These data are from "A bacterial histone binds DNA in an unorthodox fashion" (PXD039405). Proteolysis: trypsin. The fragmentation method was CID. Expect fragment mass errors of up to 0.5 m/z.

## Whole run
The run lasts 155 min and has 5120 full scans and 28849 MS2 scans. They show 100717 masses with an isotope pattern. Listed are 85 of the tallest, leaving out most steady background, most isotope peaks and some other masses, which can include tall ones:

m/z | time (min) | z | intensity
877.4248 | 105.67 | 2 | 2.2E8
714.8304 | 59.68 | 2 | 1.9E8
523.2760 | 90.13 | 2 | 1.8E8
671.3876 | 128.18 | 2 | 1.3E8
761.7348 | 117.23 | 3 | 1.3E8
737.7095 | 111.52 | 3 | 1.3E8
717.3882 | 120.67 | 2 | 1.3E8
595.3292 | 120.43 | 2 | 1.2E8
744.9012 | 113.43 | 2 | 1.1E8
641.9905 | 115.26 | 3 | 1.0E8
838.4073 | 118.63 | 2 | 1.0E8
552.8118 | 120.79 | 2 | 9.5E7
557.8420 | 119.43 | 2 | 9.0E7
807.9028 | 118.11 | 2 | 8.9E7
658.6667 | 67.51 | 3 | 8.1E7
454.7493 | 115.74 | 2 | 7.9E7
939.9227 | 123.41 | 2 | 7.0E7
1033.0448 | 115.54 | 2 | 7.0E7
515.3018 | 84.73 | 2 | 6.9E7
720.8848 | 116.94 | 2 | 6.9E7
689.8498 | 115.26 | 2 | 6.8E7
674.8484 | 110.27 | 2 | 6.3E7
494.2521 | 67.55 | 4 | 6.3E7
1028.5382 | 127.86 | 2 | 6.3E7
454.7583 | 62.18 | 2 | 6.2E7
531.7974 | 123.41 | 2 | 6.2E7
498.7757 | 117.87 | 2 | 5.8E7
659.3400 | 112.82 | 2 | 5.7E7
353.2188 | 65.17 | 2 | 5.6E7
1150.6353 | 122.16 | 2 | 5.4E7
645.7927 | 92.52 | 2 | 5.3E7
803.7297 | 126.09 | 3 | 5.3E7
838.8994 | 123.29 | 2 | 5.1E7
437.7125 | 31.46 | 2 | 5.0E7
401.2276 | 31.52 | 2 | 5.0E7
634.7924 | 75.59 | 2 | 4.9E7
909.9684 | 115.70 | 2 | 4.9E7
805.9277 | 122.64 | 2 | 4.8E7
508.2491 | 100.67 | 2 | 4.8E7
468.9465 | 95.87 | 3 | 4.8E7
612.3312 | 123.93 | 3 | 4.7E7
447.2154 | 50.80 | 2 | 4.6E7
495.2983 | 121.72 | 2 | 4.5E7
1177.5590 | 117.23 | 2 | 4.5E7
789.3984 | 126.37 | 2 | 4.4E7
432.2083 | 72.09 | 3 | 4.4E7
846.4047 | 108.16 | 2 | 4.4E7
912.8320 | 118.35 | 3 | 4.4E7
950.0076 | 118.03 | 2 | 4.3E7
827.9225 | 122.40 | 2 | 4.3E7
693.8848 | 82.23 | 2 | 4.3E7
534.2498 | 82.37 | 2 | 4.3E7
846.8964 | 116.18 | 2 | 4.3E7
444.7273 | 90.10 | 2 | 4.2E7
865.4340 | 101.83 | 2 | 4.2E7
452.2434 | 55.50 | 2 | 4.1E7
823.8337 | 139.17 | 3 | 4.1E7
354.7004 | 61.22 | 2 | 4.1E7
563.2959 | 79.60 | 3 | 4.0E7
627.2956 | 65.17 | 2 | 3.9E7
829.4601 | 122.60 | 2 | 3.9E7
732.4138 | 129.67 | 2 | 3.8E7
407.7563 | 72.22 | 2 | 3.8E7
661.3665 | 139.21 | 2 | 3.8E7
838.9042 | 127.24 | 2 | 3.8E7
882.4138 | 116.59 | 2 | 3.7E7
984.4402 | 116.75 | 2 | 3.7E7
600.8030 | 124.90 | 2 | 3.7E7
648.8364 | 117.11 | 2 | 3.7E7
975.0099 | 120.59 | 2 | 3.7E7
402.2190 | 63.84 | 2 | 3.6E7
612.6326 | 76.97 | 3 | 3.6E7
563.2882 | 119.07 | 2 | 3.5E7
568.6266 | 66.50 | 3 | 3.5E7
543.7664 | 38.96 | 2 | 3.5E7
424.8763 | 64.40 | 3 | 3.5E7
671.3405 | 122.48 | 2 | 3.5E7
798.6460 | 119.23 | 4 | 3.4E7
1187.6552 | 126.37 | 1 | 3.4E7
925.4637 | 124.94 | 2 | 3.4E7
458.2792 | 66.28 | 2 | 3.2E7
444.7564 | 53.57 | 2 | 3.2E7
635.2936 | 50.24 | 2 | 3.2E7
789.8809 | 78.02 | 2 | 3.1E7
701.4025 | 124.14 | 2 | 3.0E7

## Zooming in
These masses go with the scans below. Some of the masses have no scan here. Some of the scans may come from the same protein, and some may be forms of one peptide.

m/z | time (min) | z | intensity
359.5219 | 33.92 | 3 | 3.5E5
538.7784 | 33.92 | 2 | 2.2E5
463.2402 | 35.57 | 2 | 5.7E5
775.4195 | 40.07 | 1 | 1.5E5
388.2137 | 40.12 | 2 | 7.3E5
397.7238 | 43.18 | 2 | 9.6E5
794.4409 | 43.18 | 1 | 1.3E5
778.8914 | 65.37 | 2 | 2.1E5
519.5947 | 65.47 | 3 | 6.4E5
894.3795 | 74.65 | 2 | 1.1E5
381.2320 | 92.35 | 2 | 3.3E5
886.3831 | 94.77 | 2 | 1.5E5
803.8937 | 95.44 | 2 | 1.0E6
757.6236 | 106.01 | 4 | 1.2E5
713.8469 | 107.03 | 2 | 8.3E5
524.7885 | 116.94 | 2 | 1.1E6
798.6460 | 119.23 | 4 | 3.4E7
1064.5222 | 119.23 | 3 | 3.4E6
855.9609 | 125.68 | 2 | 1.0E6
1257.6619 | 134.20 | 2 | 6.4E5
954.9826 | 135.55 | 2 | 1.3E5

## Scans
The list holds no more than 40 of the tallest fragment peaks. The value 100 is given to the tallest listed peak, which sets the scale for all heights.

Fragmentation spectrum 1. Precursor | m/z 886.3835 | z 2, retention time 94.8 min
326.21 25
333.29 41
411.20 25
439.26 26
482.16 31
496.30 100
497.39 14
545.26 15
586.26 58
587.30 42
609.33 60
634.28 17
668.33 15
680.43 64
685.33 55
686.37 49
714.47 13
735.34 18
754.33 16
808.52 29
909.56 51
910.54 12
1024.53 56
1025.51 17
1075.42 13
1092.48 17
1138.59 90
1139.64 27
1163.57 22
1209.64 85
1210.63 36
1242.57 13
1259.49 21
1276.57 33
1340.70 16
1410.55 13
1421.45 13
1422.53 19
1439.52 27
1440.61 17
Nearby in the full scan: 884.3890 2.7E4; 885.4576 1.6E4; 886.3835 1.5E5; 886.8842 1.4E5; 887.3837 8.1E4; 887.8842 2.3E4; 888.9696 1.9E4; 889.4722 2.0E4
Interpretation: DNDSMANDTQALYSAR (confident, 99%)
Assignments:
333.29: y3+
496.30: y4+
609.33: y5+
680.43: y6+
808.52: y7+
909.56: y8+
1024.53: y9+
1138.59: y10+
1209.64: y11+
1340.70: y12+
714.47: y13++
634.28: b6+
1092.48: b10+
1163.57: b11+
1276.57: b12+
1439.52: b13+
545.26: b5-H2O+
1075.42: b10-NH3+
1259.49: b12-NH3+
1422.53: b13-NH3+
497.39: y4+ isotope
910.54: y8+ isotope
1025.51: y9+ isotope
1139.64: y10+ isotope
1210.63: y11+ isotope
1440.61: b13+ isotope

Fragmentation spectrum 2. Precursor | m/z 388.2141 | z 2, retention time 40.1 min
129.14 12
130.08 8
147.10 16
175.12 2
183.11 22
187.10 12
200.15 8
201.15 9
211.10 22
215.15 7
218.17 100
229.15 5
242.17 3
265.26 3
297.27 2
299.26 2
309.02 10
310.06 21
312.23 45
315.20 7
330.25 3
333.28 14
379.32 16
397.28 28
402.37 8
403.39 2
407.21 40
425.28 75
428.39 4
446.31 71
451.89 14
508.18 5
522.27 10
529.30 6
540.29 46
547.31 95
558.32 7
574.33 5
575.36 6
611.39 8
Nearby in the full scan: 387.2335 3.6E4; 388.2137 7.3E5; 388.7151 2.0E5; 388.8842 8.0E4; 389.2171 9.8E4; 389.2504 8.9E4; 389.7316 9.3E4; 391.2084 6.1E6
Interpretation: EVTLDAK (confident, 99%)
Assignments:
147.10: y1+
218.17: y2+
333.28: y3+
446.31: y4+
547.31: y5+
229.15: b2+
330.25: b3+
558.32: b5+
129.14: y1-H2O+
200.15: y2-H2O+
315.20: y3-H2O+
428.39: y4-H2O+
529.30: y5-H2O+
211.10: b2-H2O+
312.23: b3-H2O+
425.28: b4-H2O+
540.29: b5-H2O+
611.39: b6-H2O+
201.15: a2+ or y2-NH3+
379.32: prec-H2O++

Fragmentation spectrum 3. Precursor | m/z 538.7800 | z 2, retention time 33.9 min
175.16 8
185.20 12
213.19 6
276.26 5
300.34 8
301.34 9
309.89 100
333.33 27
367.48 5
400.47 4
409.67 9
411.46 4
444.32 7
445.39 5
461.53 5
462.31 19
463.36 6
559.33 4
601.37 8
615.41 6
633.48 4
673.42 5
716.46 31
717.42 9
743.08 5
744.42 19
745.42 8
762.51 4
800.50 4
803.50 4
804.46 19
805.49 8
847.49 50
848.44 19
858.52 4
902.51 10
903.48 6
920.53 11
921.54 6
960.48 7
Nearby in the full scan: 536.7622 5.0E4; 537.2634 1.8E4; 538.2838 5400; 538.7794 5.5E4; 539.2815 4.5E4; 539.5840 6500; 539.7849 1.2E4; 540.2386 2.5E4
Interpretation: VIMDRETGR (confident, 99%)
Assignments:
175.16: y1+
333.33: y3+
462.31: y4+
309.89: y5++
367.48: y6++
213.19: b2+
615.41: b5+
744.42: b6+
902.51: b8+
444.32: y4-H2O+
601.37: y5-NH3+
847.49: y7-NH3+
960.48: y8-NH3+
185.20: a2+
716.46: a6+ or y6-NH3+
463.36: y4+ isotope
745.42: b6+ isotope
848.44: y7-NH3+ isotope
903.48: b8+ isotope

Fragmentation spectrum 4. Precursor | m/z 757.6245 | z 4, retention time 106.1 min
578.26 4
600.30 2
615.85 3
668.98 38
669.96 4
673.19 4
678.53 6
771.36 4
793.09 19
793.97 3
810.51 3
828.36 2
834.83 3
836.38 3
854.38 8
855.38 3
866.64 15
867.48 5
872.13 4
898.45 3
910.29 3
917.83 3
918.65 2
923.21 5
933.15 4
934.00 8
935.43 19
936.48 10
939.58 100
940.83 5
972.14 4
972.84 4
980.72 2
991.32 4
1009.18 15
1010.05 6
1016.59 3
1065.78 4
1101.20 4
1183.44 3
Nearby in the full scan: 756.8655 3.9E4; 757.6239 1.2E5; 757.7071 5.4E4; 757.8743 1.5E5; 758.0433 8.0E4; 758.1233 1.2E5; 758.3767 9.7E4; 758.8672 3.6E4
Interpretation: IVSDGQVQALGDLM(ox)GGDSPLNPYRHPM(ox)K (probable, 90%)
Assignments:
793.09: y14++
866.64: y15++
1009.18: y18++
1101.20: y20++
939.58: y26+++
600.30: b6+
898.45: b9+

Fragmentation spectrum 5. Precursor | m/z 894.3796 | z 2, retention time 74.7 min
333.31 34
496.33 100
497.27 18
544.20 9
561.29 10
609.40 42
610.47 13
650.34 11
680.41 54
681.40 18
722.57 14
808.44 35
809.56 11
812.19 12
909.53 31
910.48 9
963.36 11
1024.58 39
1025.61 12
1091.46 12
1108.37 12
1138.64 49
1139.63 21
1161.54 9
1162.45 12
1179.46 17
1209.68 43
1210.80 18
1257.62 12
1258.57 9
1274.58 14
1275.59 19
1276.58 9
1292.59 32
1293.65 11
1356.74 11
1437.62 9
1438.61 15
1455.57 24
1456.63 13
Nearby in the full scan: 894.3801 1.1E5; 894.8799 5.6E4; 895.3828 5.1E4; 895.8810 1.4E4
Relative to scan 1, this peptide measures about 15.99 Da heavier. Recurring here: scan 1's y4+, y5+, y6+, y7+, y8+, y9+, y10+ and y11+. Moved by the same mass: scan 1's b6+ to 650.34, b10+ to 1108.37, b11+ to 1179.46, b12+ to 1292.59, b13+ to 1455.57.
Interpretation: DNDSM(ox)ANDTQALYSAR (confident, 99%)
Assignments:
333.31: y3+
496.33: y4+
609.40: y5+
680.41: y6+
808.44: y7+
909.53: y8+
1024.58: y9+
1138.64: y10+
1209.68: y11+
1356.74: y12+
722.57: y13++
650.34: b6+
1108.37: b10+
1179.46: b11+
1292.59: b12+
1455.57: b13+
561.29: b5-H2O+
963.36: b9-NH3+
1091.46: b10-NH3+
1161.54: b11-H2O+
1162.45: b11-NH3+
1274.58: b12-H2O+
1275.59: b12-NH3+
1437.62: b13-H2O+
1438.61: b13-NH3+
497.27: y4+ isotope
610.47: y5+ isotope
681.40: y6+ isotope
809.56: y7+ isotope
910.48: y8+ isotope
1025.61: y9+ isotope
1139.63: y10+ isotope
1210.80: y11+ isotope
1276.58: b12-NH3+ isotope
1293.65: b12+ isotope
1456.63: b13+ isotope

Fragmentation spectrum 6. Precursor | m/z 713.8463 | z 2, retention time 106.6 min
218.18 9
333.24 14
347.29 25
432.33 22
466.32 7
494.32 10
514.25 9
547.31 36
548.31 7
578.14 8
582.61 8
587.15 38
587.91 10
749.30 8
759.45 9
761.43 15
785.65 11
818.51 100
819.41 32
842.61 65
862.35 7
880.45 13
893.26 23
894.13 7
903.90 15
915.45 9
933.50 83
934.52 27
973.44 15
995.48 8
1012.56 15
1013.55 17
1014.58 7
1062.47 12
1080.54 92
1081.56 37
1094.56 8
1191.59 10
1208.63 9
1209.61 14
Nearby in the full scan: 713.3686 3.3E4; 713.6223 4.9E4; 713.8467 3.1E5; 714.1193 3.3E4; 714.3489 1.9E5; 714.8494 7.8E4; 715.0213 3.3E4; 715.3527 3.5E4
Interpretation: FAQFDGTLDVDAK (confident, 99%)
Assignments:
218.18: y2+
333.24: y3+
432.33: y4+
547.31: y5+
761.43: y7+
818.51: y8+
933.50: y9+
1080.54: y10+
1208.63: y11+
347.29: b3+
494.32: b4+
880.45: b8+
995.48: b9+
1094.56: b10+
1209.61: b11+
915.45: y9-H2O+
749.30: b7-H2O+
862.35: b8-H2O+
466.32: a4+
1191.59: b11-H2O+ or y11-NH3+
548.31: y5+ isotope
819.41: y8+ isotope
934.52: y9+ isotope
1081.56: y10+ isotope

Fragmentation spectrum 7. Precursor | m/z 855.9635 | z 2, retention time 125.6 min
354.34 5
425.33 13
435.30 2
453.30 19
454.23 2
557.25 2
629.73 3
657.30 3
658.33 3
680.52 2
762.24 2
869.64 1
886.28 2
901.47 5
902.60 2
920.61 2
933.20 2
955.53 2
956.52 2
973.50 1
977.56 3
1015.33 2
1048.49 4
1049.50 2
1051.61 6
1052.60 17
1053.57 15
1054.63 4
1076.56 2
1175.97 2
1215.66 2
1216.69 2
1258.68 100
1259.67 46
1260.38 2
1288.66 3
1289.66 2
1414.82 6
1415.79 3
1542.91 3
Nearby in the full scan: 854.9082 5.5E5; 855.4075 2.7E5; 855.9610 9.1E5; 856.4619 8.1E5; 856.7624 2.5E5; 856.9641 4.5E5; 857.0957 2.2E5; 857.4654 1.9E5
Interpretation: PAGAGVPLFYTVDLYK (confident, 99%)
Assignments:
901.47: y7+
1048.49: y8+
1258.68: y10+
629.73: y10++
1414.82: y12+
1542.91: y14+
354.34: b5+
453.30: b6+
973.50: b10+
1288.66: b13+
435.30: b6-H2O+
955.53: b10-H2O+
425.33: a6+
454.23: b6+ isotope
902.60: y7+ isotope
1049.50: y8+ isotope
1259.67: y10+ isotope
1289.66: b13+ isotope
1415.79: y12+ isotope

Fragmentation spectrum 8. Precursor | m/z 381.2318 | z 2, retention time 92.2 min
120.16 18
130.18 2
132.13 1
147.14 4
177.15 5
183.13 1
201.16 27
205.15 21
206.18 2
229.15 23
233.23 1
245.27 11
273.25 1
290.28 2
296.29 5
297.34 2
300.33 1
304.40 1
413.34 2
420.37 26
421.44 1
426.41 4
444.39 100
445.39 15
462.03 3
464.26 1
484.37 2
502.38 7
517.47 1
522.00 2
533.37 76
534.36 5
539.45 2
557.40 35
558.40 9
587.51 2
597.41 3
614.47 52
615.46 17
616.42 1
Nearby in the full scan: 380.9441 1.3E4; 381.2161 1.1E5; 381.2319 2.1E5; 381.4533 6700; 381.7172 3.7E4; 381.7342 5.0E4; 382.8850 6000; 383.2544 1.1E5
Interpretation: FGLPSIK (confident, 99%)
Assignments:
147.14: y1+
444.39: y4+
557.40: y5+
614.47: y6+
205.15: b2+
502.38: b5+
615.46: b6+
426.41: y4-H2O+
484.37: b5-H2O+
177.15: a2+
445.39: y4+ isotope
558.40: y5+ isotope
616.42: b6+ isotope

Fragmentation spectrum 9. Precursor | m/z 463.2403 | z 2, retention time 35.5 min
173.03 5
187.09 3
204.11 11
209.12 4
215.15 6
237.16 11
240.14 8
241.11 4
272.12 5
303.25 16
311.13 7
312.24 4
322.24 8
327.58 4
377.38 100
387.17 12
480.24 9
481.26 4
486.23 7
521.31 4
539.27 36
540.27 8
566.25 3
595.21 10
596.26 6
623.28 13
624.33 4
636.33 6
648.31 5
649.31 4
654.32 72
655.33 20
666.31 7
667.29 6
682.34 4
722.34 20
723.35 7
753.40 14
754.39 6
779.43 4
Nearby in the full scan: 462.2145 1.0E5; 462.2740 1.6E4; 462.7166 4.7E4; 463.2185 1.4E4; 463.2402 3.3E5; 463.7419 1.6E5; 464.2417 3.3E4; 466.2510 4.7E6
Interpretation: GDVDVHVGK (confident, 99%)
Assignments:
204.11: y2+
303.25: y3+
539.27: y5+
654.32: y6+
753.40: y7+
377.38: y7++
173.03: b2+
272.12: b3+
387.17: b4+
486.23: b5+
623.28: b6+
722.34: b7+
779.43: b8+
187.09: y2-NH3+
521.31: y5-H2O+
636.33: y6-H2O+
540.27: y5+ isotope
624.33: b6+ isotope
655.33: y6+ isotope
723.35: b7+ isotope
754.39: y7+ isotope

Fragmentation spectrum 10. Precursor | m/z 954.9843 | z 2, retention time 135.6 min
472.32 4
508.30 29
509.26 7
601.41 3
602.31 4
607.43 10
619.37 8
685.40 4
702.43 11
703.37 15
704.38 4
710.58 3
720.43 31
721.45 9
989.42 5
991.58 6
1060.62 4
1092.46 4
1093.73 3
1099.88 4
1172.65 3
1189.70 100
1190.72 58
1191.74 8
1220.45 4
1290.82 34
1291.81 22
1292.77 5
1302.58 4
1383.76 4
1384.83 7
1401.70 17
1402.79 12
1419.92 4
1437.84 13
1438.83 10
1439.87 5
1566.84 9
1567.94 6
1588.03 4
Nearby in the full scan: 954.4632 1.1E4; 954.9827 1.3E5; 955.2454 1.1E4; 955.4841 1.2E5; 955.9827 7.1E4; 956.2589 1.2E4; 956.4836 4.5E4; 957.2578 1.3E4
Interpretation: DNIEFTPTAAELVWFR (confident, 99%)
Assignments:
508.30: y3+
607.43: y4+
720.43: y5+
991.58: y8+
1189.70: y10+
1290.82: y11+
1437.84: y12+
1566.84: y13+
472.32: b4+
619.37: b5+
989.42: b9+
1060.62: b10+
1302.58: b12+
1401.70: b13+
1419.92: y12-H2O+
710.58: y12-H2O++
601.41: b5-H2O+
602.31: b5-NH3+
703.37: b6-NH3+
1383.76: b13-H2O+
1384.83: b13-NH3+
702.43: y5-H2O+ or b6-H2O+
509.26: y3+ isotope
704.38: b6-NH3+ isotope
721.45: y5+ isotope
1190.72: y10+ isotope
1291.81: y11+ isotope
1402.79: b13+ isotope
1438.83: y12+ isotope
1567.94: y13+ isotope

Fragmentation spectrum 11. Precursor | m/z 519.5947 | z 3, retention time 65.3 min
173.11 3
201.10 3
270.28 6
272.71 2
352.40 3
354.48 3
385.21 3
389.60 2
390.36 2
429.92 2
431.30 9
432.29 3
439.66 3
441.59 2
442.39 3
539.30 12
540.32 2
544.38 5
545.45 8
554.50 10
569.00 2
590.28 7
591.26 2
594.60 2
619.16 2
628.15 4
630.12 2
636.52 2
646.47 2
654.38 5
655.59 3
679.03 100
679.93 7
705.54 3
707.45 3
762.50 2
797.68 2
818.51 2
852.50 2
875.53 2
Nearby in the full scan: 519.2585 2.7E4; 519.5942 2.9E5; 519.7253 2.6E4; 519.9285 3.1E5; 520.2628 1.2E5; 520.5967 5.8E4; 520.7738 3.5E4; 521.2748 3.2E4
Interpretation: SIPAGSYNIDPAHSK (confident, 99%)
Assignments:
442.39: y4+
539.30: y5+
654.38: y6+
679.03: y13++
201.10: b2+
173.11: a2+
540.32: y5+ isotope

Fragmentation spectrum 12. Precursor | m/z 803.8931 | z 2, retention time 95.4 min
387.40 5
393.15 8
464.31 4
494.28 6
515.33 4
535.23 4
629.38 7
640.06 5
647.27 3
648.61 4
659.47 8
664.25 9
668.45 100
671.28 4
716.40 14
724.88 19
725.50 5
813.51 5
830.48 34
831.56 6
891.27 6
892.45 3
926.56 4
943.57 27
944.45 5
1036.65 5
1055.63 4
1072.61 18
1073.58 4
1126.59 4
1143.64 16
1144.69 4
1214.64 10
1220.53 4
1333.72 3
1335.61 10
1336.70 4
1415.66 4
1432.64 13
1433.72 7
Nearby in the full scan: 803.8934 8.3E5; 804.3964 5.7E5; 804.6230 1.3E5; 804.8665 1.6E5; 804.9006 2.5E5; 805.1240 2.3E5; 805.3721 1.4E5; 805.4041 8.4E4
Interpretation: NDYAAELNSNQLVR (confident, 99%)
Assignments:
387.40: y3+
515.33: y4+
629.38: y5+
716.40: y6+
830.48: y7+
943.57: y8+
1072.61: y9+
1143.64: y10+
1214.64: y11+
393.15: b3+
464.31: b4+
535.23: b5+
664.25: b6+
891.27: b8+
1220.53: b11+
1333.72: b12+
1432.64: b13+
813.51: y7-NH3+
926.56: y8-NH3+
1055.63: y9-NH3+
1126.59: y10-NH3+
647.27: b6-NH3+
1415.66: b13-NH3+
831.56: y7+ isotope
892.45: b8+ isotope
944.45: y8+ isotope
1073.58: y9+ isotope
1144.69: y10+ isotope
1433.72: b13+ isotope

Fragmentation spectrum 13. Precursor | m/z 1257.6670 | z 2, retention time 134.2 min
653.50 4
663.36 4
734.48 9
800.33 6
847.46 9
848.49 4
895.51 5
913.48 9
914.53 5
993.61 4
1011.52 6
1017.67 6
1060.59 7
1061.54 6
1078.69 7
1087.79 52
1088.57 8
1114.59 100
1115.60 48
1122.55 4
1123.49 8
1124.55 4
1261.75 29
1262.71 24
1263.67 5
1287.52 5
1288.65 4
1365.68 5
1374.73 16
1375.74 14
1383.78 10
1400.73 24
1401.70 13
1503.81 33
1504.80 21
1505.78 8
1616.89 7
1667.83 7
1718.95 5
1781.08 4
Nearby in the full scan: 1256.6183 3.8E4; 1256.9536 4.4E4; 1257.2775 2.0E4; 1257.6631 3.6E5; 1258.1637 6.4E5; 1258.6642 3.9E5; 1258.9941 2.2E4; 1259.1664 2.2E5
Interpretation: NIIPTEETIEIFPGLLASTNEGR (probable, 90%)
Assignments:
663.36: y6+
734.48: y7+
847.46: y8+
1017.67: y10+
1114.59: y11+
1261.75: y12+
1374.73: y13+
1503.81: y14+
1616.89: y15+
1087.79: y20++
1011.52: b9+
1400.73: b12+
1667.83: b15+
1781.08: b16+
1078.69: y20-H2O++
993.61: b9-H2O+
1122.55: b10-H2O+
1123.49: b10-NH3+
1383.78: b12-NH3+
848.49: y8+ isotope
1115.60: y11+ isotope
1124.55: b10-NH3+ isotope
1262.71: y12+ isotope
1375.74: y13+ isotope
1401.70: b12+ isotope
1504.80: y14+ isotope

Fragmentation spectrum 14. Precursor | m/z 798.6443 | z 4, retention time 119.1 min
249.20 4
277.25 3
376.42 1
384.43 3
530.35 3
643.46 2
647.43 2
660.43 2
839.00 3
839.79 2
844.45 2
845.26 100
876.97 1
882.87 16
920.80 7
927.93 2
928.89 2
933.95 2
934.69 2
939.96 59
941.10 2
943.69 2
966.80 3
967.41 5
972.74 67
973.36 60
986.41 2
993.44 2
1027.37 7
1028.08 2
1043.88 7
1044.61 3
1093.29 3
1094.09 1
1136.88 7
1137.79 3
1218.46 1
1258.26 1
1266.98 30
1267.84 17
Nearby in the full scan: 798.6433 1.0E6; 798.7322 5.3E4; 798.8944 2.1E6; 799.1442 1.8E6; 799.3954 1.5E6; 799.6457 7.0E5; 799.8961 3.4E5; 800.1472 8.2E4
Interpretation: LYVGNLPYSVDDEALHQHFAQFGAVDSAK (probable, 90%)
Assignments:
1043.88: y19++
1093.29: y20++
1136.88: y21++
1266.98: y23++
882.87: y24+++
972.74: y27+++
277.25: b2+
530.35: b5-NH3+
249.20: a2+

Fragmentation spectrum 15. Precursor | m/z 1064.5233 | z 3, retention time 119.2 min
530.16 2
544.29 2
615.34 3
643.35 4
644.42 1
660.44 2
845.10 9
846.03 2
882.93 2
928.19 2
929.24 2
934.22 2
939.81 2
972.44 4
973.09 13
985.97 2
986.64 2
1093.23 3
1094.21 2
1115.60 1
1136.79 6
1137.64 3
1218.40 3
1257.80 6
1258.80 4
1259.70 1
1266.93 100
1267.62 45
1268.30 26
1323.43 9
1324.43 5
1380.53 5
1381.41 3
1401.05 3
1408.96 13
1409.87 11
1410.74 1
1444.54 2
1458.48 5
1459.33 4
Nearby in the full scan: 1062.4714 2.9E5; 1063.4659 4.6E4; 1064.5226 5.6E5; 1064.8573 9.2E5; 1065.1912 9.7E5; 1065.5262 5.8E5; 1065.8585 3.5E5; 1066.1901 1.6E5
The same neutral mass as scan 14, at another charge and at about the same time. Shared peaks include that scan's y20++, y21++ and y23++.
Interpretation: LYVGNLPYSVDDEALHQHFAQFGAVDSAK (probable, 90%)
Assignments:
1093.23: y20++
1136.79: y21++
1218.40: y22++
1266.93: y23++
845.10: y23+++
1323.43: y24++
1380.53: y25++
1408.96: y26++
1458.48: y27++
660.44: b6+
1257.80: y23-H2O++
643.35: b6-NH3+
644.42: b6-NH3+ isotope

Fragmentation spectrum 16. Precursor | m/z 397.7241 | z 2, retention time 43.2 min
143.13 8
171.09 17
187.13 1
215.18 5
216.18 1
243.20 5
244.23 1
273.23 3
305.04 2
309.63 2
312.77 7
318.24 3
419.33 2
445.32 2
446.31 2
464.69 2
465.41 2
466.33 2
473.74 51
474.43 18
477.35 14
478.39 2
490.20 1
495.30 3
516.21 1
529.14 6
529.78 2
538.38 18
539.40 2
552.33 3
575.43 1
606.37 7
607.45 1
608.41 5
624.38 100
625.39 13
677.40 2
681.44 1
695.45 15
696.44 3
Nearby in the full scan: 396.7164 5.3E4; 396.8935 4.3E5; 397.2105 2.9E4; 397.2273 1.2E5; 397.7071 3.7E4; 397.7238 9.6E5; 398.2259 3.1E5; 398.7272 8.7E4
Interpretation: VAFTATGK (confident, 99%)
Assignments:
477.35: y5+
624.38: y6+
312.77: y6++
695.45: y7+
171.09: b2+
318.24: b3+
606.37: y6-H2O+
677.40: y7-H2O+
143.13: a2+
478.39: y5+ isotope
625.39: y6+ isotope
696.44: y7+ isotope

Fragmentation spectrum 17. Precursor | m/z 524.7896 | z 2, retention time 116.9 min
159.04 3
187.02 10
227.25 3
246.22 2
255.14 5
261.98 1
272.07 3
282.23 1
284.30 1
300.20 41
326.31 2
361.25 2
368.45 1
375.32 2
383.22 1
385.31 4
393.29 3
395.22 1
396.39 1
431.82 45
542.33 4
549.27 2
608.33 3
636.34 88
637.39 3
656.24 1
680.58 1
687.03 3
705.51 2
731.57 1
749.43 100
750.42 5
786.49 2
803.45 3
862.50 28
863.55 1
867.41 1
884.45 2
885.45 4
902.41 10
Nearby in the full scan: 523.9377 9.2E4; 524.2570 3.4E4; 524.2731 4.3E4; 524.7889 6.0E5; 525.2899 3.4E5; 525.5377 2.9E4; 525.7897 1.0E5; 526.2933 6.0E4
Interpretation: DALLENFVK (confident, 99%)
Assignments:
246.22: y2+
393.29: y3+
636.34: y5+
749.43: y6+
862.50: y7+
431.82: y7++
187.02: b2+
300.20: b3+
542.33: b5+
803.45: b7+
902.41: b8+
885.45: b8-NH3+
159.04: a2+
272.07: a3+
385.31: a4+
637.39: y5+ isotope
750.42: y6+ isotope
863.55: y7+ isotope

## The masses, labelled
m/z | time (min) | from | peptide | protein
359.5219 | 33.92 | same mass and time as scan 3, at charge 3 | VIMDRETGR | rbp
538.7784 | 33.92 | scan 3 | VIMDRETGR | rbp
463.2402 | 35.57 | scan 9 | GDVDVHVGK | Type II secretion system protein GspN (Q6MMP3)
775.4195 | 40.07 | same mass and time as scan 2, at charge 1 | EVTLDAK | yceI
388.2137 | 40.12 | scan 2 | EVTLDAK | yceI
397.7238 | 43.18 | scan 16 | VAFTATGK | yceI
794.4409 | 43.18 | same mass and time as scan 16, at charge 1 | VAFTATGK | yceI
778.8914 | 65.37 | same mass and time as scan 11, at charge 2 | SIPAGSYNIDPAHSK | yceI
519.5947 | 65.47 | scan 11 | SIPAGSYNIDPAHSK | yceI
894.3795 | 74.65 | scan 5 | DNDSM(ox)ANDTQALYSAR | Uncharacterized protein (Q6MHE5)
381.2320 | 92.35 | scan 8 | FGLPSIK | Uncharacterized protein (Q6MHE5)
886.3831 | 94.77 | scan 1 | DNDSMANDTQALYSAR | Uncharacterized protein (Q6MHE5)
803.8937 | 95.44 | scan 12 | NDYAAELNSNQLVR | Uncharacterized protein (Q6MHE5)
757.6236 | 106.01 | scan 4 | IVSDGQVQALGDLM(ox)GGDSPLNPYRHPM(ox)K | Uncharacterized protein (Q6MHE5)
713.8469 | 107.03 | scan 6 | FAQFDGTLDVDAK | yceI
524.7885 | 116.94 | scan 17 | DALLENFVK | Uncharacterized protein (Q6MHE5)
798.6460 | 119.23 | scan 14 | LYVGNLPYSVDDEALHQHFAQFGAVDSAK | rbp
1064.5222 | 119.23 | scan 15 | LYVGNLPYSVDDEALHQHFAQFGAVDSAK | rbp
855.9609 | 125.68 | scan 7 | PAGAGVPLFYTVDLYK | Uncharacterized protein (Q6MHE5)
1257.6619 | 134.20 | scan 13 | NIIPTEETIEIFPGLLASTNEGR | Uncharacterized protein (Q6MHE5)
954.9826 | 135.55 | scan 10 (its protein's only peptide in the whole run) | DNIEFTPTAAELVWFR | Uncharacterized protein (Q6MJ73) (rests on one peptide)

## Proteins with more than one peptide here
- Scans 1, 4, 5, 7, 8, 12, 13 and 17: 7 peptides of Uncharacterized protein (Bd3604, Q6MHE5). These scans cover residues 34-61, 108-116, 142-155, 212-218, 253-268, 274-296 and 361-376 of its 402 residues.
- Scans 2, 6, 11 and 16: 4 peptides of YceI protein (yceI, Q6MP59). These scans cover residues 21-35, 52-64, 132-138 and 152-159 of its 199 residues.
- Scans 3, 14 and 15: 2 peptides of RNA-binding protein (rbp, Q6MQW4). These scans cover residues 5-42 of its 120 residues.